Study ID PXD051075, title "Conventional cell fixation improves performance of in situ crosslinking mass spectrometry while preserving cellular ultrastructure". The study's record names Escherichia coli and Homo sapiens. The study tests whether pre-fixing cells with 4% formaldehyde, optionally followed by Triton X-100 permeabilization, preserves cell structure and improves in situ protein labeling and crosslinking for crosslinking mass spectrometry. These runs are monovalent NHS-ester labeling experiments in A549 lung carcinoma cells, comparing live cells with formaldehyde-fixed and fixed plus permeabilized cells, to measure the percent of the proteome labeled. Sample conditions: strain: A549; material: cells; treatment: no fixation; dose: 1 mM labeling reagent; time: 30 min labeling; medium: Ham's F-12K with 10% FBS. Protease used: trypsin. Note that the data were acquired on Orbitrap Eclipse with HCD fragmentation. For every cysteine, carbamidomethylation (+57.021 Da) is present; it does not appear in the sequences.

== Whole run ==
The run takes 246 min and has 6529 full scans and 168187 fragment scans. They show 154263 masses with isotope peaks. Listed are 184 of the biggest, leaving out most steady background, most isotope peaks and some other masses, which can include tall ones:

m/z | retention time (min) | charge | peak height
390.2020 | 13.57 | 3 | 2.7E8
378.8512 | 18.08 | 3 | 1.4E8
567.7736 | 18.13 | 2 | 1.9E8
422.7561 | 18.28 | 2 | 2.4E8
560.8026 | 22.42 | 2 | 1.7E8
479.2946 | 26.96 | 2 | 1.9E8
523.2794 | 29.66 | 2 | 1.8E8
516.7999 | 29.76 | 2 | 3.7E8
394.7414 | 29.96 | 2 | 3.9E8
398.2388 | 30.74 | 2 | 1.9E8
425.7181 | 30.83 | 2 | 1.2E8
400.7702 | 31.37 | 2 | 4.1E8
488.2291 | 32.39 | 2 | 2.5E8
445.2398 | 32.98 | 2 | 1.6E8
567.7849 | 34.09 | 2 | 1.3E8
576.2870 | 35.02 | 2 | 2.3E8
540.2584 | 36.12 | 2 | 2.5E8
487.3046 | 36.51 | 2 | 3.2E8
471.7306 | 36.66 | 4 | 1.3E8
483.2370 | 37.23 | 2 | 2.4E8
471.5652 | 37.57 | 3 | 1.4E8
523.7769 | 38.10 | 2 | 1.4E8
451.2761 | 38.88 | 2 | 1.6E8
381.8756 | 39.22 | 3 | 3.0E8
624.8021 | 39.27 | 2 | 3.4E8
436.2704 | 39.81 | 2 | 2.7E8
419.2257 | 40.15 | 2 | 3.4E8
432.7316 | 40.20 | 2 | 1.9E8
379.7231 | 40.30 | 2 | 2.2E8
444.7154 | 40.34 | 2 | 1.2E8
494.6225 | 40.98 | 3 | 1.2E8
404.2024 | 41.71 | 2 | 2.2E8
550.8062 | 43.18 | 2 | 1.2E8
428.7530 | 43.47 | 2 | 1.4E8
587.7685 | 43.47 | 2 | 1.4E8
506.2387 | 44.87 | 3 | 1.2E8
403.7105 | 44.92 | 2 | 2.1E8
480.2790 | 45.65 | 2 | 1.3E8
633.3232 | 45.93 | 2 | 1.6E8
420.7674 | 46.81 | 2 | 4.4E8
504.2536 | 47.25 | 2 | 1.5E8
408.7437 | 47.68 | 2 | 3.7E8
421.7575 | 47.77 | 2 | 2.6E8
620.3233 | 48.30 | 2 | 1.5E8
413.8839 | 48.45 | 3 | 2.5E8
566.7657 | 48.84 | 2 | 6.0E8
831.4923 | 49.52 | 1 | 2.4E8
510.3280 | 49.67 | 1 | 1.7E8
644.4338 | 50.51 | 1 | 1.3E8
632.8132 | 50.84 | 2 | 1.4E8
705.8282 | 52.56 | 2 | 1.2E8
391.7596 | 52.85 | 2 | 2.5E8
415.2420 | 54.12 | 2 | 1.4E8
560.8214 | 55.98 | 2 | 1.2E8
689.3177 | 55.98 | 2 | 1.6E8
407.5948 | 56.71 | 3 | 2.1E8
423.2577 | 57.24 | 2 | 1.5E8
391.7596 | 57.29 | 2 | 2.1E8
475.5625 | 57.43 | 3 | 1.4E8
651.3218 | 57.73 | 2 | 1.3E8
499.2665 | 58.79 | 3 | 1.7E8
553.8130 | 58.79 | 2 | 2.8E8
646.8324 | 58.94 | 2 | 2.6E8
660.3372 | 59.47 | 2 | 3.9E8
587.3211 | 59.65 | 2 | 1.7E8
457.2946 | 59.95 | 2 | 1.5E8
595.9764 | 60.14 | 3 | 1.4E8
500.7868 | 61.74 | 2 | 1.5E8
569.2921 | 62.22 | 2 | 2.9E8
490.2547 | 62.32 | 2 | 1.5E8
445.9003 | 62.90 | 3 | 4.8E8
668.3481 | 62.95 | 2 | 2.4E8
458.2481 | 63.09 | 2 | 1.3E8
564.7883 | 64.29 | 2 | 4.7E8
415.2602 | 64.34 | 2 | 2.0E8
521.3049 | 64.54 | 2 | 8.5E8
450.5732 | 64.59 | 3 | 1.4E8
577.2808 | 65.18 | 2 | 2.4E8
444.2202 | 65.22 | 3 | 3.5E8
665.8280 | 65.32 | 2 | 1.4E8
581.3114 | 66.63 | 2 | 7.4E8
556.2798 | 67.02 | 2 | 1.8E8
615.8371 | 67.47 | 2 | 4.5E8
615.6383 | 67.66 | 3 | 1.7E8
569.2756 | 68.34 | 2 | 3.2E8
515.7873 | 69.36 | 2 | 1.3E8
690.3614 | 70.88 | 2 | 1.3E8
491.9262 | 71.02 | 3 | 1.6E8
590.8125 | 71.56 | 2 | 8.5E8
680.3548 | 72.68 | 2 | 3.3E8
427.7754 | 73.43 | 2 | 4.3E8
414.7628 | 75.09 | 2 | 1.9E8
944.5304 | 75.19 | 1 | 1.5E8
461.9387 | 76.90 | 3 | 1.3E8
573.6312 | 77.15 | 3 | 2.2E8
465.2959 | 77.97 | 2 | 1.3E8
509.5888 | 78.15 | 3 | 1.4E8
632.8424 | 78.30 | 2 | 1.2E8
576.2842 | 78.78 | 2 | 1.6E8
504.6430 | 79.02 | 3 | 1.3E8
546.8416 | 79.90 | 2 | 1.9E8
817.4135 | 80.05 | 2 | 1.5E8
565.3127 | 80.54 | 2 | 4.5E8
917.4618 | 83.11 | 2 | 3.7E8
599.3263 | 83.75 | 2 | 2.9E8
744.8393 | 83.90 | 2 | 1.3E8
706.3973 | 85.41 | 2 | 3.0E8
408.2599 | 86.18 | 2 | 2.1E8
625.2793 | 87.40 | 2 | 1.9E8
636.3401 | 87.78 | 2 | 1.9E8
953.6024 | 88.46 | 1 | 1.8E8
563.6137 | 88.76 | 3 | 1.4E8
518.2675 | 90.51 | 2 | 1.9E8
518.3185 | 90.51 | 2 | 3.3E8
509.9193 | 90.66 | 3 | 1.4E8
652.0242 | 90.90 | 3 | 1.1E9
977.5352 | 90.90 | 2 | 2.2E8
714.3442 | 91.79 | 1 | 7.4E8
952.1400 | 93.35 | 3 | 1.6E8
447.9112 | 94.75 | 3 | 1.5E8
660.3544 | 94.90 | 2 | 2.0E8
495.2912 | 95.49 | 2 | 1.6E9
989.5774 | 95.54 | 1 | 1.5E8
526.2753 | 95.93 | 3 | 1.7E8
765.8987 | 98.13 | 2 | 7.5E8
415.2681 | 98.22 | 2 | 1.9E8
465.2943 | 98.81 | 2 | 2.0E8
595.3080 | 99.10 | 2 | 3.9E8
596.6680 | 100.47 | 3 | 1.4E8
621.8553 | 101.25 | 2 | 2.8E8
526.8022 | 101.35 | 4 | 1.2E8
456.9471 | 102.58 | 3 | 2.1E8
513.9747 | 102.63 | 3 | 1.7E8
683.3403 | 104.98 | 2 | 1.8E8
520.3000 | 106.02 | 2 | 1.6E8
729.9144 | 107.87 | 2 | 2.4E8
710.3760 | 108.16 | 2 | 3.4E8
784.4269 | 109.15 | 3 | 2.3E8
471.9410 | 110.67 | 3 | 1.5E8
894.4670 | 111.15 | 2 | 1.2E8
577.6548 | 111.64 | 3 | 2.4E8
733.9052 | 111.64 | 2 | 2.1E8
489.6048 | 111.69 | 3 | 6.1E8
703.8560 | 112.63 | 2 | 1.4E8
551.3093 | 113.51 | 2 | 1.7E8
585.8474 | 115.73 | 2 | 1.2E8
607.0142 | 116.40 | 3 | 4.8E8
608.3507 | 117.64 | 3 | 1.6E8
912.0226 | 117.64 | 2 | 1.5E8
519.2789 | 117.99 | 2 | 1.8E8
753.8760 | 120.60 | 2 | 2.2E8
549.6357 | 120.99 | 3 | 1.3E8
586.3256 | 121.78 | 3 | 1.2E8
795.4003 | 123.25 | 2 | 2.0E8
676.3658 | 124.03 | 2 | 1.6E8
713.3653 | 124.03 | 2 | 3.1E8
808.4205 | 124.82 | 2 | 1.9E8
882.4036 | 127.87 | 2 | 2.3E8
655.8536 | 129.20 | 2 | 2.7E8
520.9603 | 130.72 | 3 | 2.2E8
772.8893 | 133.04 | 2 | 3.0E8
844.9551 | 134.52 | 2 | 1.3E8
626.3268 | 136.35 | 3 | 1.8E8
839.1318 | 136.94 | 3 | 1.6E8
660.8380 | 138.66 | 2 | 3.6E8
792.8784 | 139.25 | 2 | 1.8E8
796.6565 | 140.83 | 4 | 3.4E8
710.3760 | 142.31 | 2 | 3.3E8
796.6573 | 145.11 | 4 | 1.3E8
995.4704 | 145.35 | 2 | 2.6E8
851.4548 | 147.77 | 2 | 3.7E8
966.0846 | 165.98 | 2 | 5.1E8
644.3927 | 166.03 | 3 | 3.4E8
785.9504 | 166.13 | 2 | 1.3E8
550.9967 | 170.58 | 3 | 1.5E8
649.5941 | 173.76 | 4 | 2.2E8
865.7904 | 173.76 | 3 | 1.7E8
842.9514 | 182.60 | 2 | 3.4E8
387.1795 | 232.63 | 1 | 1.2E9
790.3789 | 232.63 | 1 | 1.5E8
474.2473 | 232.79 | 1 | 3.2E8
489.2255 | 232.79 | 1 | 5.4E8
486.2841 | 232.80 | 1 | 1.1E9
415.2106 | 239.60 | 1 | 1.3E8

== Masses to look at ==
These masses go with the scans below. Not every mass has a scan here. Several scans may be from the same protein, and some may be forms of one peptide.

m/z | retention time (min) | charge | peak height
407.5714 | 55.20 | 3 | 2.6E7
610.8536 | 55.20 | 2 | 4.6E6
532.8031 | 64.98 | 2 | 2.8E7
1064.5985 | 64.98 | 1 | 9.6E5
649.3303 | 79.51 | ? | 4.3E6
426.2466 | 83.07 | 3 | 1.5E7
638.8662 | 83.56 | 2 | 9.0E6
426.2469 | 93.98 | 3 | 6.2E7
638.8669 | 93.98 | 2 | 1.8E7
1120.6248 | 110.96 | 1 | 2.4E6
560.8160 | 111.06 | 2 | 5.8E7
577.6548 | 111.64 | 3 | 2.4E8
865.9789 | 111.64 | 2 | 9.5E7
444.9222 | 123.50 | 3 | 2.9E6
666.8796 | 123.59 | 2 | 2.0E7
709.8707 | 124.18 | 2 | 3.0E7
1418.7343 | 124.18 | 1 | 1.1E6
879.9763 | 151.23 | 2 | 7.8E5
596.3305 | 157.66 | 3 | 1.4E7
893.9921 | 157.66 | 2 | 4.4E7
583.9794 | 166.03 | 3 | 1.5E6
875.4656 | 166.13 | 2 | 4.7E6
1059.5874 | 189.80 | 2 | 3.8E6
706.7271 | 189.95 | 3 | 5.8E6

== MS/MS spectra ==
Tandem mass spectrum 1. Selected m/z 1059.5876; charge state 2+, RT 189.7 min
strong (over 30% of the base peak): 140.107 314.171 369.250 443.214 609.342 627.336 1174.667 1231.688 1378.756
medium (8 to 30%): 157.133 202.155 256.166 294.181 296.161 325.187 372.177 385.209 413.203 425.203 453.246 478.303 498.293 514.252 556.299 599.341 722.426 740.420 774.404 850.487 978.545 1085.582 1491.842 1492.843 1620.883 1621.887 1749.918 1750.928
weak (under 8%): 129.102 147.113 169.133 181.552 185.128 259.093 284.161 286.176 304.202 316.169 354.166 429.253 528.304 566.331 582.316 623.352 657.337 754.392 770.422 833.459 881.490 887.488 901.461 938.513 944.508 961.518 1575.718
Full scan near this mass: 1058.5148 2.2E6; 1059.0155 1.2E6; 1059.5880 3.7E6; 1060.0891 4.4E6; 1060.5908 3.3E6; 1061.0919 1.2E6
Top hit: IAK(+56.03)EEIFGPVQQIMK(+56.03)FK, strong, 90%
Peaks accounted for: {"129.102": "y(1)-H2O", "147.113": "y(1)", "157.133": "a(2)", "185.128": "b(2)", "256.166": "AK(+56.03) internal", "259.093": "EE internal", "286.176": "K(+56.03)E-CO internal", "294.181": "y(2)", "296.161": "K(+56.03)E-H2O internal", "314.171": "K(+56.03)E internal", "316.169": "MK(+56.03) internal", "325.187": "PVQ internal", "354.166": "EEI-H2O internal", "369.250": "b(3)", "372.177": "EEI internal", "385.209": "AK(+56.03)E internal", "425.203": "K(+56.03)EE-H2O internal", "429.253": "IMK(+56.03) internal", "443.214": "K(+56.03)EE internal", "453.246": "PVQQ internal", "478.303": "y(3)", "498.293": "b(4)", "514.252": "AK(+56.03)EE internal", "556.299": "K(+56.03)EEI internal", "566.331": "PVQQI internal", "599.341": "a(5)", "609.342": "y(4)", "627.336": "b(5)", "722.426": "y(5)", "740.420": "b(6)", "833.459": "y(6)-NH3", "850.487": "y(6)", "887.488": "b(7)", "944.508": "b(8)", "961.518": "y(7)-NH3", "978.545": "y(7)", "1174.667": "y(9)", "1231.688": "y(10)", "1378.756": "y(11)", "1491.842": "y(12)", "1492.843": "y(12) M+1", "1620.883": "y(13)", "1621.887": "y(13) M+1", "1749.918": "y(14)", "1750.928": "y(14) M+1"}

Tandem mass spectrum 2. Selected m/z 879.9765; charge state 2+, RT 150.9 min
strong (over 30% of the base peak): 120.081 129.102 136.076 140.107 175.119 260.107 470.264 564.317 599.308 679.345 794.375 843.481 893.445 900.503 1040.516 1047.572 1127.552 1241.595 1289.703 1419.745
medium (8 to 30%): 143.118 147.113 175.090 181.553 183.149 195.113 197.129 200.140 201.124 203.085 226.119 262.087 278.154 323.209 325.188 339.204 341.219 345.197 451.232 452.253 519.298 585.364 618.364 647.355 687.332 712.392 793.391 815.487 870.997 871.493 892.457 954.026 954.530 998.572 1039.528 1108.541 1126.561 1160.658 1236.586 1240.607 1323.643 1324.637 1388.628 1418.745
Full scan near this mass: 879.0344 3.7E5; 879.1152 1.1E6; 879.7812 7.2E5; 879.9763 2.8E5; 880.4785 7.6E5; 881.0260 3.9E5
Top hit: (+27.99)-IAKEEIFGPVQQIMK, weak, 55%; IAK(+27.99)EEIFGPVQQIMK, very weak, 35%
Same sequence; the site is what is uncertain.
Peaks accounted for (top candidate): {"120.081": "Imm-F", "129.102": "y(1)-H2O", "147.113": "y(1)", "195.113": "b(2)-H2O", "278.154": "y(2)", "323.209": "b(3)-H2O", "325.188": "PVQ internal", "341.219": "b(3)", "452.253": "b(4)-H2O", "470.264": "b(4)", "519.298": "y(4)", "599.308": "b(5)", "647.355": "y(5)", "712.392": "b(6)", "843.481": "y(7)", "900.503": "y(8)", "1047.572": "y(9)", "1160.658": "y(10)", "1289.703": "y(11)", "1418.745": "y(12)", "1419.745": "y(12) M+1"}

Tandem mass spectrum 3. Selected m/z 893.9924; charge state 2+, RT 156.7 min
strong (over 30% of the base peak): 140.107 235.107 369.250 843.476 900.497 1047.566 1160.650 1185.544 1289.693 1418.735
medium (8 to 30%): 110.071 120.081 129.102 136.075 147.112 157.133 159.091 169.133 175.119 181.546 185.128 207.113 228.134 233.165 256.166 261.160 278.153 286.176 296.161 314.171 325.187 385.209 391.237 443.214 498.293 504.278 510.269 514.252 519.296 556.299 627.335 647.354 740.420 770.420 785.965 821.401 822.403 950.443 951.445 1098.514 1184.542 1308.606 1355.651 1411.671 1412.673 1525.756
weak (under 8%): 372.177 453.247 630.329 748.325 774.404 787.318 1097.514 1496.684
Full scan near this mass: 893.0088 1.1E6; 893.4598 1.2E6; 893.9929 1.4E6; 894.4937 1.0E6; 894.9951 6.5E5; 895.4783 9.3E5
Compared with scan 1, the neutral mass is about 331.19 Da lighter. The peaks in common include that scan's b(2), b(3), b(4), b(5), b(6) and y(1). Moved by the same mass: scan 1's y(4) to 278.153 (y(2) here), y(5) to 391.237 (y(3) here), y(6) to 519.296 (y(4) here), y(7) to 647.354 (y(5) here), y(9) to 843.476 (y(7) here).
Top hit: IAK(+56.03)EEIFGPVQQIMK, strong, 90%
Peaks accounted for: {"120.081": "Imm-F", "129.102": "y(1)-H2O", "147.112": "y(1)", "157.133": "a(2)", "185.128": "b(2)", "228.134": "VQ internal", "233.165": "IF-CO internal", "256.166": "AK(+56.03) internal", "261.160": "IF internal", "278.153": "y(2)", "286.176": "K(+56.03)E-CO internal", "296.161": "K(+56.03)E-H2O internal", "314.171": "K(+56.03)E internal", "325.187": "PVQ internal", "369.250": "b(3)", "372.177": "EEI internal", "385.209": "AK(+56.03)E internal", "391.237": "y(3)", "443.214": "K(+56.03)EE internal", "453.247": "PVQQ internal", "498.293": "b(4)", "514.252": "AK(+56.03)EE internal", "519.296": "y(4)", "556.299": "K(+56.03)EEI internal", "627.335": "b(5)", "630.329": "y(5)-NH3", "647.354": "y(5)", "740.420": "b(6)", "843.476": "y(7)", "900.497": "y(8)", "1047.566": "y(9)", "1160.650": "y(10)", "1289.693": "y(11)", "1418.735": "y(12)"}

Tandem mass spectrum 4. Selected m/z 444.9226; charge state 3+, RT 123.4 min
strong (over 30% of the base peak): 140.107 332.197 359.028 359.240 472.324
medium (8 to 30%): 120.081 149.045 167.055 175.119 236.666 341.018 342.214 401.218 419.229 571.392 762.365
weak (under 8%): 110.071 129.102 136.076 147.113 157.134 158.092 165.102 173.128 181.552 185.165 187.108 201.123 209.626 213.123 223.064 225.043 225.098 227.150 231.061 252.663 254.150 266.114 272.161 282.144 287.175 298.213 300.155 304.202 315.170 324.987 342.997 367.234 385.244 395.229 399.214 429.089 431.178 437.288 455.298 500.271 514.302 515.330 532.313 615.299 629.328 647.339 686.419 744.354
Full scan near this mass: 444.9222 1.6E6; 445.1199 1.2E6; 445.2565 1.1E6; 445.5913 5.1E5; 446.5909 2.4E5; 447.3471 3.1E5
Top hit: FK(+56.03)SLDDVIK(+56.03)R, strong, 90%
Peaks accounted for: {"120.081": "Imm-F", "158.092": "y(1)-NH3", "173.128": "SL-CO internal", "175.119": "y(1)", "201.123": "SL internal", "231.061": "DD internal", "236.666": "y(3)²⁺", "254.150": "K(+56.03)S-H2O internal", "272.161": "K(+56.03)S internal", "298.213": "IK(+56.03) internal", "304.202": "a(2)", "315.170": "b(2)-NH3", "332.197": "b(2)", "342.214": "y(2)-NH3", "359.240": "y(2)", "367.234": "K(+56.03)SL-H2O internal", "385.244": "K(+56.03)SL internal", "401.218": "b(3)-H2O", "419.229": "b(3)", "431.178": "SLDD internal", "455.298": "y(3)-NH3", "472.324": "y(3)", "500.271": "K(+56.03)SLD internal", "514.302": "b(4)-H2O", "532.313": "b(4)", "571.392": "y(4)", "629.328": "b(5)-H2O", "647.339": "b(5)", "686.419": "y(5)", "744.354": "b(6)-H2O", "762.365": "b(6)"}

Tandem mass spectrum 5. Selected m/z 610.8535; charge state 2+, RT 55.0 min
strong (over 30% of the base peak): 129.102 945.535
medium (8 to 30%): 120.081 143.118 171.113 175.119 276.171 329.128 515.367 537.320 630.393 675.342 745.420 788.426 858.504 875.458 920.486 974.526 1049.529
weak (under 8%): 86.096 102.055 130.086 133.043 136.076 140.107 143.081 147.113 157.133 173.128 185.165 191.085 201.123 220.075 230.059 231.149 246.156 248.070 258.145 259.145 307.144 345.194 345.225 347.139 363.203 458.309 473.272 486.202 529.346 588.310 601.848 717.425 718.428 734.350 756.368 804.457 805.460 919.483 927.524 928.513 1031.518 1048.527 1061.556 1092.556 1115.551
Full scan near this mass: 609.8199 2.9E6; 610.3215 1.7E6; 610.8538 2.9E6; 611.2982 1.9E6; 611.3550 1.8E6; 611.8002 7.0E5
Top hit: FKSLDDVIKR, very strong, 99%
Peaks accounted for: {"86.096": "Imm-L/I", "120.081": "Imm-F", "173.128": "SL-CO internal", "175.119": "y(1)", "201.123": "SL internal", "259.145": "b(2)-NH3", "276.171": "b(2)", "345.194": "b(3)-H2O", "363.203": "b(3)", "473.272": "y(8)²⁺", "515.367": "y(4)", "537.320": "y(9)²⁺", "601.848": "precursor-H2O²⁺", "630.393": "y(5)", "745.420": "y(6)", "858.504": "y(7)", "927.524": "y(8)-H2O", "928.513": "y(8)-NH3", "945.535": "y(8)"}

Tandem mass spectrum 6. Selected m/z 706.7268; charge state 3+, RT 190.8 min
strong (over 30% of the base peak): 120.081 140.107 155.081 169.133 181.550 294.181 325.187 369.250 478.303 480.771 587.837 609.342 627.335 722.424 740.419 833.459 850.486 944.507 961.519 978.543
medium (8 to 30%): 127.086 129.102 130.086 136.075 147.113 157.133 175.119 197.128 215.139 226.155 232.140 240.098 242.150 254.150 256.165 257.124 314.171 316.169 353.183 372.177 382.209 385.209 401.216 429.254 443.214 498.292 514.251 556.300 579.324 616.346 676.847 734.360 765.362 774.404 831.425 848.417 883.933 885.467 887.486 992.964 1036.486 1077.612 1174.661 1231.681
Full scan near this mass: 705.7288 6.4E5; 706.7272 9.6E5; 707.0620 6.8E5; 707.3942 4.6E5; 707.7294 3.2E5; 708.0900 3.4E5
The same neutral mass as scan 1, in a different charge state. Shared peaks include that scan's y(2), y(3), y(4), y(5), y(6), y(7), y(9) and y(10).
Top hit: IAK(+56.03)EEIFGPVQQIMK(+56.03)FK, strong, 85%
Peaks accounted for: {"120.081": "Imm-F", "127.086": "GP-CO internal", "129.102": "y(1)-H2O", "130.086": "y(1)-NH3", "147.113": "y(1)", "155.081": "GP internal", "157.133": "a(2)", "169.133": "PV-CO internal", "197.128": "PV internal", "242.150": "QI internal", "254.150": "GPV internal", "256.165": "AK(+56.03) internal", "257.124": "QQ internal", "294.181": "y(2)", "314.171": "b(5)²⁺", "316.169": "MK(+56.03) internal", "325.187": "PVQ internal", "369.250": "b(3)", "372.177": "EEI internal", "382.209": "GPVQ internal", "385.209": "AK(+56.03)E internal", "401.216": "FGPV internal", "429.254": "IMK(+56.03) internal", "443.214": "K(+56.03)EE internal", "478.303": "y(3)", "498.292": "b(4)", "514.251": "AK(+56.03)EE internal", "556.300": "K(+56.03)EEI internal", "579.324": "y(9)-NH3²⁺", "587.837": "y(9)²⁺", "609.342": "y(4)", "616.346": "y(10)²⁺", "627.335": "b(5)", "722.424": "y(5)", "740.419": "b(6)", "833.459": "y(6)-NH3", "850.486": "y(6)", "887.486": "b(7)", "944.507": "b(8)", "961.519": "y(7)-NH3", "978.543": "y(7)", "1077.612": "y(8)", "1174.661": "y(9)", "1231.681": "y(10)"}

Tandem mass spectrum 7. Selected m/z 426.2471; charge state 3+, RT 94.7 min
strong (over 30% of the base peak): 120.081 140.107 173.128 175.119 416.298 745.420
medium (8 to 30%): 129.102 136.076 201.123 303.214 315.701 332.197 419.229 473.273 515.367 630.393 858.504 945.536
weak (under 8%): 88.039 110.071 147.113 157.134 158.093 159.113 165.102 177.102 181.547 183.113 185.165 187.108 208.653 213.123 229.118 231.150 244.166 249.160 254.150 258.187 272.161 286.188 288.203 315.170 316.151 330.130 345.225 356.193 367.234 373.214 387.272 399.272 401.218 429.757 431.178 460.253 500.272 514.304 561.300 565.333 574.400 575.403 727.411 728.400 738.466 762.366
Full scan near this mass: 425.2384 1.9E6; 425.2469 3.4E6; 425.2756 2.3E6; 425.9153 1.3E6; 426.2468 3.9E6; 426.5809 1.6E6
Against scan 4, the neutral mass is about 56.03 Da lighter. The peaks in common include scan 4's b(2), b(3), b(6) and y(1). Moved by the same mass, divided by the ion's charge: scan 4's y(2) to 303.214, y(3) to 416.298, y(3)²⁺ to 208.653, y(4) to 515.367, y(5) to 630.393.
Top hit: FK(+56.03)SLDDVIKR, strong, 90%
Peaks accounted for: {"88.039": "Imm-D", "120.081": "Imm-F", "158.093": "y(1)-NH3", "173.128": "SL-CO internal", "175.119": "y(1)", "183.113": "SL-H2O internal", "201.123": "SL internal", "208.653": "y(3)²⁺", "229.118": "LD internal", "244.166": "K(+56.03)S-CO internal", "254.150": "K(+56.03)S-H2O internal", "258.187": "y(4)²⁺", "272.161": "K(+56.03)S internal", "286.188": "y(2)-NH3", "303.214": "y(2)", "315.170": "b(2)-NH3", "315.701": "y(5)²⁺", "316.151": "SLD internal", "330.130": "DDV internal", "332.197": "b(2)", "373.214": "y(6)²⁺", "399.272": "y(3)-NH3", "401.218": "b(3)-H2O", "416.298": "y(3)", "419.229": "b(3)", "429.757": "y(7)²⁺", "431.178": "SLDD internal", "473.273": "y(8)²⁺", "500.272": "K(+56.03)SLD internal", "514.304": "b(4)-H2O", "515.367": "y(4)", "565.333": "y(9)²⁺", "630.393": "y(5)", "727.411": "y(6)-H2O", "728.400": "y(6)-NH3", "745.420": "y(6)", "762.366": "b(6)", "858.504": "y(7)", "945.536": "y(8)"}

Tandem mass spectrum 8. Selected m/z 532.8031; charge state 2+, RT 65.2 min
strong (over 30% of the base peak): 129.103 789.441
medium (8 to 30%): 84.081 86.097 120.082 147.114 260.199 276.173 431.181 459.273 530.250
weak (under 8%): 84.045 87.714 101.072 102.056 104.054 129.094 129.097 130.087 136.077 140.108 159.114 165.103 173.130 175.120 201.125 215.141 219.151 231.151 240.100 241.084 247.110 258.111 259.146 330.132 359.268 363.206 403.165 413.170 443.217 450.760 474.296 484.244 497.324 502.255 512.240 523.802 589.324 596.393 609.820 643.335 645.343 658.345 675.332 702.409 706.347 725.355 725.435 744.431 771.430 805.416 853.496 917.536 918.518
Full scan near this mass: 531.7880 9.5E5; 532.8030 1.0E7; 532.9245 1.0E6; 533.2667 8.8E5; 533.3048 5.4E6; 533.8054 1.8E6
Compared with scan 5, this peptide measures about 156.10 Da lighter. Shared peaks include that scan's b(2) and b(3). Moved by the same mass: that scan's y(4) to 359.268 (y(3) here), y(5) to 474.296 (y(4) here), y(6) to 589.324 (y(5) here), y(7) to 702.409 (y(6) here), y(8) to 789.441 (y(7) here).
Top hit: FKSLDDVIK, very strong, 99%
Peaks accounted for: {"84.081": "Imm-K-NH3", "86.097": "Imm-L/I", "120.082": "Imm-F", "129.103": "y(1)-H2O", "130.087": "y(1)-NH3", "147.114": "y(1)", "173.130": "SL-CO internal", "201.125": "SL internal", "259.146": "b(2)-NH3", "260.199": "y(2)", "276.173": "b(2)", "330.132": "DDV internal", "359.268": "y(3)", "363.206": "b(3)", "431.181": "SLDD internal", "443.217": "LDDV internal", "450.760": "y(8)-NH3²⁺", "459.273": "y(8)²⁺", "474.296": "y(4)", "523.802": "precursor-H2O²⁺", "589.324": "y(5)", "702.409": "y(6)", "706.347": "b(6)", "771.430": "y(7)-H2O", "789.441": "y(7)", "805.416": "b(7)", "917.536": "y(8)"}

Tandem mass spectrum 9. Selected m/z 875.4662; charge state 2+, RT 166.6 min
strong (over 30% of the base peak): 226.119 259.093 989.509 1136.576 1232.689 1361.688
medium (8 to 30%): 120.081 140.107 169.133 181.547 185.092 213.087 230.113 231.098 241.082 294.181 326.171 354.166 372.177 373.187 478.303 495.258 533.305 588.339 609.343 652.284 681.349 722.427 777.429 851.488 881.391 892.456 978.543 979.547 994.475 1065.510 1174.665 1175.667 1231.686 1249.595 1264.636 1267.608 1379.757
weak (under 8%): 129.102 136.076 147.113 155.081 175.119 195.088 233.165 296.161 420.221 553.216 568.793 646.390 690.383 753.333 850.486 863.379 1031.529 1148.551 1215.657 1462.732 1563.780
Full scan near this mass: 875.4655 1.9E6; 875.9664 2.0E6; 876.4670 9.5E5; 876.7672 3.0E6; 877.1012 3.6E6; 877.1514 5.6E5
Against scan 6, the neutral mass is about 368.24 Da lighter. Shared peaks include scan 6's y(2), y(3), y(4), y(5), y(6), y(7), y(9) and y(10). Moved by the same mass: that scan's b(5) to 259.093 (b(2) here), b(6) to 372.177 (b(3) here).
Top hit: EEIFGPVQQIMK(+56.03)FK, strong, 90%
Peaks accounted for: {"120.081": "Imm-F", "129.102": "y(1)-H2O", "147.113": "y(1)", "231.098": "a(2)", "241.082": "b(2)-H2O", "259.093": "b(2)", "294.181": "y(2)", "354.166": "b(3)-H2O", "372.177": "b(3)", "478.303": "y(3)", "609.343": "y(4)", "722.427": "y(5)", "850.486": "y(6)", "978.543": "y(7)", "979.547": "y(7) M+1", "1174.665": "y(9)", "1231.686": "y(10)"}

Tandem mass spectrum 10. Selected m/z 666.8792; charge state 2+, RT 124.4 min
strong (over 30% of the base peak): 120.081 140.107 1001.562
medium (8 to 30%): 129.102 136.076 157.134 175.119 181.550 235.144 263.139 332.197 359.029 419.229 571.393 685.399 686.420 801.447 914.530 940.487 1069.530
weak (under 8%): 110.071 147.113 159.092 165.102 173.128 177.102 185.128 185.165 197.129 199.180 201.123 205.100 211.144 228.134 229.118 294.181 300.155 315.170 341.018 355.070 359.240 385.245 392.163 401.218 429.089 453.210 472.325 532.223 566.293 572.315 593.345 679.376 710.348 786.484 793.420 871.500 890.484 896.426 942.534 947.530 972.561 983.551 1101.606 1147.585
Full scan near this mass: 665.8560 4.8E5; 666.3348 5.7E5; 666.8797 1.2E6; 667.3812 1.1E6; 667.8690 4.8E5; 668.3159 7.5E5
Same neutral mass as scan 4, at another charge. Shared peaks include scan 4's b(2), b(3), y(1), y(2), y(3), y(4) and y(5).
Top hit: FK(+56.03)SLDDVIK(+56.03)R, strong, 90%
Peaks accounted for: {"120.081": "Imm-F", "173.128": "SL-CO internal", "175.119": "y(1)", "201.123": "SL internal", "229.118": "LD internal", "315.170": "b(2)-NH3", "332.197": "b(2)", "359.240": "y(2)", "385.245": "K(+56.03)SL internal", "401.218": "b(3)-H2O", "419.229": "b(3)", "472.325": "y(3)", "571.393": "y(4)", "593.345": "y(9)²⁺", "686.420": "y(5)", "801.447": "y(6)", "914.530": "y(7)", "983.551": "y(8)-H2O", "1001.562": "y(8)"}

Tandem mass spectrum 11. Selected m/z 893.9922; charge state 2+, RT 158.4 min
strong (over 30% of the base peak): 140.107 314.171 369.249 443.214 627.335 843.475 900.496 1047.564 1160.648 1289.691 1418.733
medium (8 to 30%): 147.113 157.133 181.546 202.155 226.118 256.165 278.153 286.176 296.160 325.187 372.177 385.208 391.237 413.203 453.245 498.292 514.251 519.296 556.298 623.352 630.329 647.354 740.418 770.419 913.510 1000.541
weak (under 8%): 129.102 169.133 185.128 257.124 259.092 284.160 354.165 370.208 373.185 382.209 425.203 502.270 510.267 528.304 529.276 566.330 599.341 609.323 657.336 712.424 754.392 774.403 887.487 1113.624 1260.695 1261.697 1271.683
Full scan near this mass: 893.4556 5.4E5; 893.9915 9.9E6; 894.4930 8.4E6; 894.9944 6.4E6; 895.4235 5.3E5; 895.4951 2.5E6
Same precursor as scan 3, but 2 min later. Recurring here: scan 3's y(4), y(5), y(7), y(8), y(9), y(10), y(11) and y(12).
Top hit: IAK(+56.03)EEIFGPVQQIMK, strong, 90%
Peaks accounted for: {"129.102": "y(1)-H2O", "147.113": "y(1)", "157.133": "a(2)", "185.128": "b(2)", "256.165": "AK(+56.03) internal", "257.124": "QQ internal", "259.092": "EE internal", "278.153": "y(2)", "286.176": "K(+56.03)E-CO internal", "296.160": "K(+56.03)E-H2O internal", "314.171": "K(+56.03)E internal", "325.187": "PVQ internal", "354.165": "EEI-H2O internal", "369.249": "b(3)", "370.208": "QQI internal", "372.177": "EEI internal", "382.209": "GPVQ internal", "385.208": "AK(+56.03)E internal", "391.237": "y(3)", "425.203": "K(+56.03)EE-H2O internal", "443.214": "K(+56.03)EE internal", "453.245": "PVQQ internal", "498.292": "b(4)", "502.270": "y(4)-NH3", "514.251": "AK(+56.03)EE internal", "519.296": "y(4)", "556.298": "K(+56.03)EEI internal", "566.330": "PVQQI internal", "599.341": "a(5)", "609.323": "b(5)-H2O", "627.335": "b(5)", "630.329": "y(5)-NH3", "647.354": "y(5)", "712.424": "a(6)", "740.418": "b(6)", "843.475": "y(7)", "887.487": "b(7)", "900.496": "y(8)", "1047.564": "y(9)", "1160.648": "y(10)", "1271.683": "y(11)-H2O", "1289.691": "y(11)", "1418.733": "y(12)"}

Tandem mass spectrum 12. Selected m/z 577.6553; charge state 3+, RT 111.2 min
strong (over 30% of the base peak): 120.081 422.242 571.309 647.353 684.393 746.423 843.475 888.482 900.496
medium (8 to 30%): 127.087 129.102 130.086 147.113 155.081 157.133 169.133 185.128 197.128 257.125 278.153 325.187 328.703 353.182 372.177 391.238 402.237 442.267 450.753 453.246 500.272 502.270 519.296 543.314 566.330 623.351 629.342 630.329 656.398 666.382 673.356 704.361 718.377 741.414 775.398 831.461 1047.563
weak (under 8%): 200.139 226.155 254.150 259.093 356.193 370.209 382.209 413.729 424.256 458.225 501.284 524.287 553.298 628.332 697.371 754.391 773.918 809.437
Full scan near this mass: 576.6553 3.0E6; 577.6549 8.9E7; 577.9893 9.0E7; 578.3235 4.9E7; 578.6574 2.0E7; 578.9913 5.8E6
Compared with scan 11, this peptide measures about 56.03 Da lighter. The peaks in common include scan 11's y(1), y(2), y(3), y(4), y(5), y(7), y(8) and y(9). Shifted by that mass: scan 11's b(4) to 442.267, b(5) to 571.309, b(6) to 684.393, b(7) to 831.461.
Top hit: IAKEEIFGPVQQIMK, very strong, 99%
Peaks accounted for: {"120.081": "Imm-F", "127.087": "GP-CO internal", "129.102": "y(1)-H2O", "130.086": "y(1)-NH3", "147.113": "y(1)", "155.081": "GP internal", "157.133": "a(2)", "169.133": "PV-CO internal", "185.128": "b(2)", "197.128": "PV internal", "200.139": "AK internal", "254.150": "GPV internal", "257.125": "QQ internal", "259.093": "EE internal", "278.153": "y(2)", "325.187": "PVQ internal", "356.193": "VQQ internal", "370.209": "QQI internal", "372.177": "EEI internal", "382.209": "GPVQ internal", "391.238": "y(3)", "413.729": "y(7)-NH3²⁺", "422.242": "y(7)²⁺", "424.256": "b(4)-H2O", "442.267": "b(4)", "450.753": "y(8)²⁺", "453.246": "PVQQ internal", "458.225": "AKEE internal", "500.272": "KEEI internal", "501.284": "y(4)-H2O", "502.270": "y(4)-NH3", "519.296": "y(4)", "524.287": "y(9)²⁺", "543.314": "a(5)", "553.298": "b(5)-H2O", "566.330": "PVQQI internal", "571.309": "b(5)", "630.329": "y(5)-NH3", "647.353": "y(5)", "656.398": "a(6)", "666.382": "b(6)-H2O", "684.393": "b(6)", "697.371": "PVQQIM internal", "746.423": "y(6)", "773.918": "y(13)²⁺", "809.437": "y(14)²⁺", "831.461": "b(7)", "843.475": "y(7)", "888.482": "b(8)", "900.496": "y(8)", "1047.563": "y(9)"}

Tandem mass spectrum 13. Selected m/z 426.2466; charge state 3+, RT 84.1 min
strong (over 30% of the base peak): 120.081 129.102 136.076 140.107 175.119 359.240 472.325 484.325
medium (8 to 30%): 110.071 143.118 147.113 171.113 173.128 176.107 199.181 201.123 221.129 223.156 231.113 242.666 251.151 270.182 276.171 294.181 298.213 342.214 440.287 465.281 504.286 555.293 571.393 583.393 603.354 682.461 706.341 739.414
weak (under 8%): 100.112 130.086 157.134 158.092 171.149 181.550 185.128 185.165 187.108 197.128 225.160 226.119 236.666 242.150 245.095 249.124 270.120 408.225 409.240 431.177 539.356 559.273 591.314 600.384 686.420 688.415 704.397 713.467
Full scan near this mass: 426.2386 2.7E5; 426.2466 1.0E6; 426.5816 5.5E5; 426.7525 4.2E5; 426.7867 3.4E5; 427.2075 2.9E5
Against scan 10, this peptide measures about 56.03 Da lighter. The peaks in common include that scan's y(1), y(2), y(3), y(4) and y(5). Moved by the same mass: that scan's b(2) to 276.171.
Top hit: FKSLDDVIK(+56.03)R, strong, 90%
Peaks accounted for: {"120.081": "Imm-F", "158.092": "y(1)-NH3", "175.119": "y(1)", "236.666": "y(3)²⁺", "276.171": "b(2)", "342.214": "y(2)-NH3", "359.240": "y(2)", "431.177": "SLDD internal", "472.325": "y(3)", "571.393": "y(4)", "591.314": "b(5)", "686.420": "y(5)", "706.341": "b(6)"}

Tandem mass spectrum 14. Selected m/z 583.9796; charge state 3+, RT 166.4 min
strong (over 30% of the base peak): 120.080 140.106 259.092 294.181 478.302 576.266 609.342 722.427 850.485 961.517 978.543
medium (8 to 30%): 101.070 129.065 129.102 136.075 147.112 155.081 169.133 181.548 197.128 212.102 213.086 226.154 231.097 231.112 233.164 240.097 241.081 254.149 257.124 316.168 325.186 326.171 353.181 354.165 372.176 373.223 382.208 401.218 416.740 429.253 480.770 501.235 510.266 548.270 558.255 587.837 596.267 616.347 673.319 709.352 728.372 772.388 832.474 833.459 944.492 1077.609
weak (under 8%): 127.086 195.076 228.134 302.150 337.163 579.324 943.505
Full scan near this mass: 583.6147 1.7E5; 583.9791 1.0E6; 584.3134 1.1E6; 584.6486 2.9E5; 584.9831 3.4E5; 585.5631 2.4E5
Same neutral mass as scan 9, at another charge and at about the same time. Shared peaks include scan 9's b(3), y(1), y(2), y(3), y(4), y(5), y(6) and y(7).
Top hit: EEIFGPVQQIMK(+56.03)FK, strong, 90%
Peaks accounted for: {"101.070": "Imm-Q", "120.080": "Imm-F", "127.086": "GP-CO internal", "129.102": "y(1)-H2O", "147.112": "y(1)", "155.081": "GP internal", "169.133": "PV-CO internal", "197.128": "PV internal", "228.134": "VQ internal", "231.097": "a(2)", "241.081": "b(2)-H2O", "254.149": "GPV internal", "257.124": "QQ internal", "259.092": "b(2)", "294.181": "y(2)", "302.150": "FGP internal", "316.168": "MK(+56.03) internal", "325.186": "PVQ internal", "354.165": "b(3)-H2O", "372.176": "b(3)", "382.208": "GPVQ internal", "401.218": "FGPV internal", "429.253": "IMK(+56.03) internal", "478.302": "y(3)", "501.235": "b(4)-H2O", "548.270": "a(5)", "558.255": "b(5)-H2O", "576.266": "b(5)", "579.324": "y(9)-NH3²⁺", "587.837": "y(9)²⁺", "609.342": "y(4)", "616.347": "y(10)²⁺", "673.319": "b(6)", "722.427": "y(5)", "772.388": "b(7)", "833.459": "y(6)-NH3", "850.485": "y(6)", "961.517": "y(7)-NH3", "978.543": "y(7)", "1077.609": "y(8)"}

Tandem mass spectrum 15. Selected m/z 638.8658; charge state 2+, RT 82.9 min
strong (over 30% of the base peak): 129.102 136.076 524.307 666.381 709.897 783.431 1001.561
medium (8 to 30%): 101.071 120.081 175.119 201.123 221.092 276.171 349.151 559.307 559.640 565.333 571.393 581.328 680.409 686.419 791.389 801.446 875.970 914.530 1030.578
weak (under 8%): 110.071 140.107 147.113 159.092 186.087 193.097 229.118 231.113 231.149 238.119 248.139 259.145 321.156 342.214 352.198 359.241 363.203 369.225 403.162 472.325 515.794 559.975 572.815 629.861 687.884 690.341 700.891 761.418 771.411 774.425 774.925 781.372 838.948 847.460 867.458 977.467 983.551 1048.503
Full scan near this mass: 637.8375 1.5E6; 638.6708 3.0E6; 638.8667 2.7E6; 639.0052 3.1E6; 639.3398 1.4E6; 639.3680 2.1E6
Same neutral mass as scan 13, at another charge. The peaks in common include scan 13's b(2), y(1), y(2), y(3), y(4) and y(5).
Top hit: FKSLDDVIK(+56.03)R, strong, 90%
Peaks accounted for: {"120.081": "Imm-F", "175.119": "y(1)", "259.145": "b(2)-NH3", "276.171": "b(2)", "342.214": "y(2)-NH3", "359.241": "y(2)", "363.203": "b(3)", "472.325": "y(3)", "565.333": "y(9)²⁺", "571.393": "y(4)", "629.861": "precursor-H2O²⁺", "686.419": "y(5)", "783.431": "y(6)-H2O", "801.446": "y(6)", "914.530": "y(7)", "983.551": "y(8)-H2O", "1001.561": "y(8)"}

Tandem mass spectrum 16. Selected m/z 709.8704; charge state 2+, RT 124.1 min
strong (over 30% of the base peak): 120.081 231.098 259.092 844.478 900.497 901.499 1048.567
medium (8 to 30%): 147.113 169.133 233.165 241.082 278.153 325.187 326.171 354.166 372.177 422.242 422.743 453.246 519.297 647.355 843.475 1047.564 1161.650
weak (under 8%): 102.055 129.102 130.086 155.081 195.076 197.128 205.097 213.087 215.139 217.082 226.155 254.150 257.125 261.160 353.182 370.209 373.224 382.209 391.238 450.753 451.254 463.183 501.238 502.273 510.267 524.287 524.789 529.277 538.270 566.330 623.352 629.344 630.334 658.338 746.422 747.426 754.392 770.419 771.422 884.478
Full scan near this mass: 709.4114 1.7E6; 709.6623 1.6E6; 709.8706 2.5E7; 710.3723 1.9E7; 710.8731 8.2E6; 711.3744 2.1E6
Against scan 12, this peptide measures about 312.22 Da lighter. The peaks in common include that scan's y(5), y(6), y(7), y(7)²⁺, y(8), y(8)²⁺, y(9) and y(9)²⁺. Moved by the same mass: that scan's b(5) to 259.092 (b(2) here), b(6) to 372.177 (b(3) here).
Top hit: EEIFGPVQQIMK, very strong, 99%
Peaks accounted for: {"102.055": "a(1)", "120.081": "Imm-F", "129.102": "y(1)-H2O", "130.086": "y(1)-NH3", "147.113": "y(1)", "155.081": "GP internal", "169.133": "PV-CO internal", "197.128": "PV internal", "205.097": "FG internal", "231.098": "a(2)", "233.165": "IF-CO internal", "241.082": "b(2)-H2O", "254.150": "GPV internal", "257.125": "QQ internal", "259.092": "b(2)", "261.160": "IF internal", "278.153": "y(2)", "325.187": "PVQ internal", "354.166": "b(3)-H2O", "370.209": "QQI internal", "372.177": "b(3)", "373.224": "y(3)-H2O", "382.209": "GPVQ internal", "391.238": "y(3)", "422.242": "y(7)²⁺", "450.753": "y(8)²⁺", "453.246": "PVQQ internal", "501.238": "b(4)-H2O", "502.273": "y(4)-NH3", "519.297": "y(4)", "524.287": "y(9)²⁺", "566.330": "PVQQI internal", "630.334": "y(5)-NH3", "647.355": "y(5)", "746.422": "y(6)", "843.475": "y(7)", "900.497": "y(8)", "1047.564": "y(9)"}

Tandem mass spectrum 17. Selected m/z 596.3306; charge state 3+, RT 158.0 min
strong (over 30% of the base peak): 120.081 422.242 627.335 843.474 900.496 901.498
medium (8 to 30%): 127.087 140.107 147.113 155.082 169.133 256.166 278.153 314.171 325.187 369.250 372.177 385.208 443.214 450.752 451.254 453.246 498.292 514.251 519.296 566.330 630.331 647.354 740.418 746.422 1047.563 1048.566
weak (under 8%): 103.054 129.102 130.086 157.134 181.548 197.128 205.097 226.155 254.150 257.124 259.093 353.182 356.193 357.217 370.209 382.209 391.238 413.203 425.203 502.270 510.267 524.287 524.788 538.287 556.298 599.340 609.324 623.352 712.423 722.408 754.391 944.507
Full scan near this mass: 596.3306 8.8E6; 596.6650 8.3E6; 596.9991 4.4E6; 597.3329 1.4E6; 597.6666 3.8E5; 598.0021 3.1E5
Same neutral mass as scan 11, at another charge and at about the same time. Recurring here: scan 11's y(1), y(2), y(3), y(4), y(5), y(7), y(8) and y(9).
Top hit: IAK(+56.03)EEIFGPVQQIMK, strong, 85%
Peaks accounted for: {"120.081": "Imm-F", "127.087": "GP-CO internal", "129.102": "y(1)-H2O", "130.086": "y(1)-NH3", "147.113": "y(1)", "155.082": "GP internal", "157.134": "a(2)", "169.133": "PV-CO internal", "197.128": "PV internal", "205.097": "FG internal", "254.150": "GPV internal", "256.166": "AK(+56.03) internal", "257.124": "QQ internal", "259.093": "EE internal", "278.153": "y(2)", "314.171": "b(5)²⁺", "325.187": "PVQ internal", "356.193": "VQQ internal", "369.250": "b(3)", "370.209": "QQI internal", "372.177": "EEI internal", "382.209": "GPVQ internal", "385.208": "AK(+56.03)E internal", "391.238": "y(3)", "422.242": "y(7)²⁺", "425.203": "K(+56.03)EE-H2O internal", "443.214": "K(+56.03)EE internal", "450.752": "y(8)²⁺", "451.254": "y(8)²⁺ M+1", "453.246": "PVQQ internal", "498.292": "b(4)", "502.270": "y(4)-NH3", "514.251": "AK(+56.03)EE internal", "519.296": "y(4)", "524.287": "y(9)²⁺", "556.298": "K(+56.03)EEI internal", "566.330": "PVQQI internal", "599.340": "a(5)", "609.324": "b(5)-H2O", "627.335": "b(5)", "630.331": "y(5)-NH3", "647.354": "y(5)", "712.423": "a(6)", "722.408": "b(6)-H2O", "740.418": "b(6)", "746.422": "y(6)", "843.474": "y(7)", "900.496": "y(8)", "901.498": "y(8) M+1", "944.507": "b(8)", "1047.563": "y(9)"}

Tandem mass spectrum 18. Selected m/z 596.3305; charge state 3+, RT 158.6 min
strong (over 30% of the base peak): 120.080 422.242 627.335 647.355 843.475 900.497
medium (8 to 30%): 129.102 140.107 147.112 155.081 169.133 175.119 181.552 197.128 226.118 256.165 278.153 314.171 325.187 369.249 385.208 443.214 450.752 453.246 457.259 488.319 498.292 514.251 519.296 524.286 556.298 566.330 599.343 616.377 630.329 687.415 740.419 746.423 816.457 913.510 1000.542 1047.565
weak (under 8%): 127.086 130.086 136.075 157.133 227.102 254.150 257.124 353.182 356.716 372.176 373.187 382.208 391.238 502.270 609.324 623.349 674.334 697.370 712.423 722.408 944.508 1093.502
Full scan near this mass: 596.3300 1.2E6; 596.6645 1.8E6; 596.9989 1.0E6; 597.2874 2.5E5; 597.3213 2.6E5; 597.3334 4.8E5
The same neutral mass as scan 11, at another charge and at about the same time. Recurring here: scan 11's y(1), y(2), y(3), y(4), y(5), y(7), y(8) and y(9).
Top hit: IAK(+56.03)EEIFGPVQQIMK, strong, 85%
Peaks accounted for: {"120.080": "Imm-F", "127.086": "GP-CO internal", "129.102": "y(1)-H2O", "130.086": "y(1)-NH3", "147.112": "y(1)", "155.081": "GP internal", "157.133": "a(2)", "169.133": "PV-CO internal", "197.128": "PV internal", "254.150": "GPV internal", "256.165": "AK(+56.03) internal", "257.124": "QQ internal", "278.153": "y(2)", "314.171": "b(5)²⁺", "325.187": "PVQ internal", "369.249": "b(3)", "372.176": "EEI internal", "373.187": "QIM internal", "382.208": "GPVQ internal", "385.208": "AK(+56.03)E internal", "391.238": "y(3)", "422.242": "y(7)²⁺", "443.214": "K(+56.03)EE internal", "450.752": "y(8)²⁺", "453.246": "PVQQ internal", "498.292": "b(4)", "502.270": "y(4)-NH3", "514.251": "AK(+56.03)EE internal", "519.296": "y(4)", "524.286": "y(9)²⁺", "556.298": "K(+56.03)EEI internal", "566.330": "PVQQI internal", "599.343": "a(5)", "609.324": "b(5)-H2O", "627.335": "b(5)", "630.329": "y(5)-NH3", "647.355": "y(5)", "697.370": "PVQQIM internal", "712.423": "a(6)", "722.408": "b(6)-H2O", "740.419": "b(6)", "746.423": "y(6)", "843.475": "y(7)", "900.497": "y(8)", "944.508": "b(8)", "1047.565": "y(9)"}

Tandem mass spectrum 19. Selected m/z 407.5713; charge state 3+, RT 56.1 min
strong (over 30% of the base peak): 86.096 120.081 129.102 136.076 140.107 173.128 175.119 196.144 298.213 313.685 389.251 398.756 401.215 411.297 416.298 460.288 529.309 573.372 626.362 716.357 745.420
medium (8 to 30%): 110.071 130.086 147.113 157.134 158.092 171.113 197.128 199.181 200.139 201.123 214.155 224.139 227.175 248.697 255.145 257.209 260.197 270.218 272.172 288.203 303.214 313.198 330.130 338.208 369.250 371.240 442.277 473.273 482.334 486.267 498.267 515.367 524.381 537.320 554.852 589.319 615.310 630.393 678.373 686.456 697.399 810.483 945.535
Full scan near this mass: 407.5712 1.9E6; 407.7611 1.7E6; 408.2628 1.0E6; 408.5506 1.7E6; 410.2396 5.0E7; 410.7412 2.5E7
The same neutral mass as scan 5, in a different charge state. Shared peaks include that scan's y(1), y(4), y(5), y(6), y(8), y(8)²⁺ and y(9)²⁺.
Top hit: FKSLDDVIKR, very strong, 99%
Peaks accounted for: {"86.096": "Imm-L/I", "120.081": "Imm-F", "158.092": "y(1)-NH3", "175.119": "y(1)", "200.139": "y(3)-NH3²⁺", "303.214": "y(2)", "330.130": "DDV internal", "416.298": "y(3)", "473.273": "y(8)²⁺", "515.367": "y(4)", "537.320": "y(9)²⁺", "630.393": "y(5)", "745.420": "y(6)", "945.535": "y(8)"}
Apparently also in the isolation window: QLLATLR, 2+, precursor 407.76. Ions: y(2) 288.203, y(3) 389.251, y(4) 460.288, y(5) 573.372, y(6) 686.456

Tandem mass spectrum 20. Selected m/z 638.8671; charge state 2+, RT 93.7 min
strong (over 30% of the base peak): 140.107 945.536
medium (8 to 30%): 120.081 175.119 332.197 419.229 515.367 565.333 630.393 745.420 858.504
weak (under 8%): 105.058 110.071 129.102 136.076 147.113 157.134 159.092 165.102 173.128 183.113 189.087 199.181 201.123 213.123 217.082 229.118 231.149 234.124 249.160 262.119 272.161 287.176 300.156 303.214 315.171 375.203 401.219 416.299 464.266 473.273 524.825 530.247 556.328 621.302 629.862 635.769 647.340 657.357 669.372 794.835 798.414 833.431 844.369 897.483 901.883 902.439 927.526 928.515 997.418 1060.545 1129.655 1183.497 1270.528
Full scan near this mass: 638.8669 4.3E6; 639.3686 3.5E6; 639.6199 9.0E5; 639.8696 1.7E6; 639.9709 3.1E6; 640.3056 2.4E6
The same neutral mass as scan 7, at another charge. Recurring here: scan 7's y(3), y(4), y(5), y(6), y(7), y(8), y(8)²⁺ and y(9)²⁺.
Top hit: FK(+56.03)SLDDVIKR, strong, 90%
Peaks accounted for: {"120.081": "Imm-F", "173.128": "SL-CO internal", "175.119": "y(1)", "183.113": "SL-H2O internal", "201.123": "SL internal", "229.118": "LD internal", "272.161": "K(+56.03)S internal", "303.214": "y(2)", "315.171": "b(2)-NH3", "332.197": "b(2)", "401.219": "b(3)-H2O", "416.299": "y(3)", "419.229": "b(3)", "464.266": "y(8)-H2O²⁺", "473.273": "y(8)²⁺", "515.367": "y(4)", "556.328": "y(9)-H2O²⁺", "565.333": "y(9)²⁺", "629.862": "precursor-H2O²⁺", "630.393": "y(5)", "647.340": "b(5)", "745.420": "y(6)", "858.504": "y(7)", "927.526": "y(8)-H2O", "928.515": "y(8)-NH3", "945.536": "y(8)", "1129.655": "y(9)"}

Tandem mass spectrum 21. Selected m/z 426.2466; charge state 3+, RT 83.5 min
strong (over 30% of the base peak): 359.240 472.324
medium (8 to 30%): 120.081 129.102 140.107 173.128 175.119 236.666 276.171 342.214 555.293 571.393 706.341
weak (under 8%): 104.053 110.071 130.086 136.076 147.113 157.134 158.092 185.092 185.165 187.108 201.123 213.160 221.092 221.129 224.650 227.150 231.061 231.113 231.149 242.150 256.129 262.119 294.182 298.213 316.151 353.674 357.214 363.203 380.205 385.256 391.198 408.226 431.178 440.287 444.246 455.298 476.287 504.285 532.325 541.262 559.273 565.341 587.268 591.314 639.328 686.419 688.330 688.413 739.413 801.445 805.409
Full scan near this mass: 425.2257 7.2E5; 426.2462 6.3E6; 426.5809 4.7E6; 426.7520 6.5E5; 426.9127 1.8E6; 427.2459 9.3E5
The same precursor as scan 13. Recurring here: scan 13's b(5), b(6), y(1), y(2), y(3), y(3)²⁺, y(4) and y(5).
Top hit: FKSLDDVIK(+56.03)R, strong, 90%
Peaks accounted for: {"120.081": "Imm-F", "158.092": "y(1)-NH3", "173.128": "SL-CO internal", "175.119": "y(1)", "185.165": "VI-CO internal", "201.123": "SL internal", "213.160": "VI internal", "231.061": "DD internal", "236.666": "y(3)²⁺", "276.171": "b(2)", "298.213": "IK(+56.03) internal", "316.151": "SLD internal", "342.214": "y(2)-NH3", "353.674": "b(6)²⁺", "359.240": "y(2)", "363.203": "b(3)", "431.178": "SLDD internal", "444.246": "KSLD internal", "455.298": "y(3)-NH3", "472.324": "y(3)", "476.287": "b(4)", "571.393": "y(4)", "591.314": "b(5)", "686.419": "y(5)", "688.330": "b(6)-H2O", "706.341": "b(6)", "801.445": "y(6)", "805.409": "b(7)"}

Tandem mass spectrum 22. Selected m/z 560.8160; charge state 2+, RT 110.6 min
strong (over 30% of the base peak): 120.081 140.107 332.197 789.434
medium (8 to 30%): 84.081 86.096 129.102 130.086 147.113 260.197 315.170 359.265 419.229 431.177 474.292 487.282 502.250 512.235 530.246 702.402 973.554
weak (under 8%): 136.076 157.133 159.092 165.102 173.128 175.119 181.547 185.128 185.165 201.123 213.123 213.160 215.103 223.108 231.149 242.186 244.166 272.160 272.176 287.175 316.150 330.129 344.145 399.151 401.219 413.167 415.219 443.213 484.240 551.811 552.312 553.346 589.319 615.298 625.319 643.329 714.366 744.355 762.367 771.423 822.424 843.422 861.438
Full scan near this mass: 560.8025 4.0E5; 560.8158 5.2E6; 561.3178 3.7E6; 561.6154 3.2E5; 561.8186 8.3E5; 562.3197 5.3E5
Compared with scan 8, the neutral mass is about 56.03 Da heavier. The peaks in common include scan 8's y(1), y(2), y(3), y(4), y(5), y(6) and y(7). Moved by the same mass: that scan's b(2) to 332.197, b(3) to 419.229, b(6) to 762.367, b(7) to 861.438, y(8) to 973.554.
Top hit: FK(+56.03)SLDDVIK, strong, 90%
Peaks accounted for: {"84.081": "Imm-K-NH3", "86.096": "Imm-L/I", "120.081": "Imm-F", "129.102": "y(1)-H2O", "130.086": "y(1)-NH3", "147.113": "y(1)", "173.128": "SL-CO internal", "185.165": "VI-CO internal", "201.123": "SL internal", "213.160": "VI internal", "215.103": "DV internal", "242.186": "y(2)-H2O", "244.166": "K(+56.03)S-CO internal", "260.197": "y(2)", "272.160": "K(+56.03)S internal", "315.170": "b(2)-NH3", "316.150": "SLD internal", "330.129": "DDV internal", "332.197": "b(2)", "344.145": "LDD internal", "359.265": "y(3)", "401.219": "b(3)-H2O", "419.229": "b(3)", "431.177": "SLDD internal", "443.213": "LDDV internal", "474.292": "y(4)", "487.282": "y(8)²⁺", "551.811": "precursor-H2O²⁺", "552.312": "precursor-H2O²⁺ M+1", "589.319": "y(5)", "702.402": "y(6)", "744.355": "b(6)-H2O", "762.367": "b(6)", "771.423": "y(7)-H2O", "789.434": "y(7)", "843.422": "b(7)-H2O", "861.438": "b(7)", "973.554": "y(8)"}

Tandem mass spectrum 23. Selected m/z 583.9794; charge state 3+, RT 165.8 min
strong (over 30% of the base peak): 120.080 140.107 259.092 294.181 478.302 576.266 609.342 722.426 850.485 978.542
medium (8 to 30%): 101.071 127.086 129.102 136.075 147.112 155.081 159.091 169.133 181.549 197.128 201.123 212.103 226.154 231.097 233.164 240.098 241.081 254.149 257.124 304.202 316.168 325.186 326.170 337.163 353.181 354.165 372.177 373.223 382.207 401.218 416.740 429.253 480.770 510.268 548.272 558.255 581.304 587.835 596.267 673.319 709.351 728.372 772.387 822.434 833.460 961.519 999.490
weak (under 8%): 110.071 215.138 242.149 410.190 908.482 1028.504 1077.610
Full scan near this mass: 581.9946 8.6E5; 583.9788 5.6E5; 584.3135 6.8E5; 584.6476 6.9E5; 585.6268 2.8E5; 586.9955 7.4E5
Same precursor as scan 14. The peaks in common include that scan's y(2), y(3), y(4), y(5), y(6), y(7), y(8) and y(9)²⁺.
Top hit: EEIFGPVQQIMK(+56.03)FK, strong, 90%
Peaks accounted for: {"101.071": "Imm-Q", "120.080": "Imm-F", "127.086": "GP-CO internal", "129.102": "y(1)-H2O", "147.112": "y(1)", "155.081": "GP internal", "169.133": "PV-CO internal", "197.128": "PV internal", "231.097": "a(2)", "241.081": "b(2)-H2O", "242.149": "QI internal", "254.149": "GPV internal", "257.124": "QQ internal", "259.092": "b(2)", "294.181": "y(2)", "316.168": "MK(+56.03) internal", "325.186": "PVQ internal", "354.165": "b(3)-H2O", "372.177": "b(3)", "382.207": "GPVQ internal", "401.218": "FGPV internal", "429.253": "IMK(+56.03) internal", "478.302": "y(3)", "548.272": "a(5)", "558.255": "b(5)-H2O", "576.266": "b(5)", "587.835": "y(9)²⁺", "609.342": "y(4)", "673.319": "b(6)", "722.426": "y(5)", "772.387": "b(7)", "833.460": "y(6)-NH3", "850.485": "y(6)", "961.519": "y(7)-NH3", "978.542": "y(7)", "1028.504": "b(9)", "1077.610": "y(8)"}

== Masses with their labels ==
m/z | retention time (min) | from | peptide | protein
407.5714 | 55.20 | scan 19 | FKSLDDVIKR | ALDH1A1
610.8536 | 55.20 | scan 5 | FKSLDDVIKR | ALDH1A1
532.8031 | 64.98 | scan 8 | FKSLDDVIK | ALDH1A1
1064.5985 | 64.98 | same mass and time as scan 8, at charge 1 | FKSLDDVIK | ALDH1A1
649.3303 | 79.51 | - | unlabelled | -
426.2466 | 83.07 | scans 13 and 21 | FKSLDDVIK(+56.03)R | ALDH1A1
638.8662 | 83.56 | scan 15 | FKSLDDVIK(+56.03)R | ALDH1A1
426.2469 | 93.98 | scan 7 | FK(+56.03)SLDDVIKR | ALDH1A1
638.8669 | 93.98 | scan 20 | FK(+56.03)SLDDVIKR | ALDH1A1
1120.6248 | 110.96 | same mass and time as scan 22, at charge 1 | FK(+56.03)SLDDVIK | ALDH1A1
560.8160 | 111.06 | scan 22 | FK(+56.03)SLDDVIK | ALDH1A1
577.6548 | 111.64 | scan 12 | IAKEEIFGPVQQIMK | ALDH1A1
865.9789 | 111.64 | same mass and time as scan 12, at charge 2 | IAKEEIFGPVQQIMK | ALDH1A1
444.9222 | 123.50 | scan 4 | FK(+56.03)SLDDVIK(+56.03)R | ALDH1A1
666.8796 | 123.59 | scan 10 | FK(+56.03)SLDDVIK(+56.03)R | ALDH1A1
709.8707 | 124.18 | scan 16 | EEIFGPVQQIMK | ALDH1A1
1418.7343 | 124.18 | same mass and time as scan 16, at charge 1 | EEIFGPVQQIMK | ALDH1A1
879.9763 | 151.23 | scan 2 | (+27.99)-IAKEEIFGPVQQIMK (site uncertain) | ALDH1A1
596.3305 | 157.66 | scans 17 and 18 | IAK(+56.03)EEIFGPVQQIMK | ALDH1A1
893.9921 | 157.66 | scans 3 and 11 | IAK(+56.03)EEIFGPVQQIMK | ALDH1A1
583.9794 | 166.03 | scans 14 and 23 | EEIFGPVQQIMK(+56.03)FK | ALDH1A1
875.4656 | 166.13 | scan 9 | EEIFGPVQQIMK(+56.03)FK | ALDH1A1
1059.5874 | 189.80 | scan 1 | IAK(+56.03)EEIFGPVQQIMK(+56.03)FK | ALDH1A1
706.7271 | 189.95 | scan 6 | IAK(+56.03)EEIFGPVQQIMK(+56.03)FK | ALDH1A1

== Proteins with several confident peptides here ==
- Scans 1, 2, 3, 4, 5, 6, 7, 8, 9, 10, 11, 12, 13, 14, 15, 16, 17, 18, 19, 20, 21, 22 and 23: 6 peptides of Aldehyde dehydrogenase 1A1 (ALDH1A1, P00352). These scans cover residues 396-420 of its 501 residues.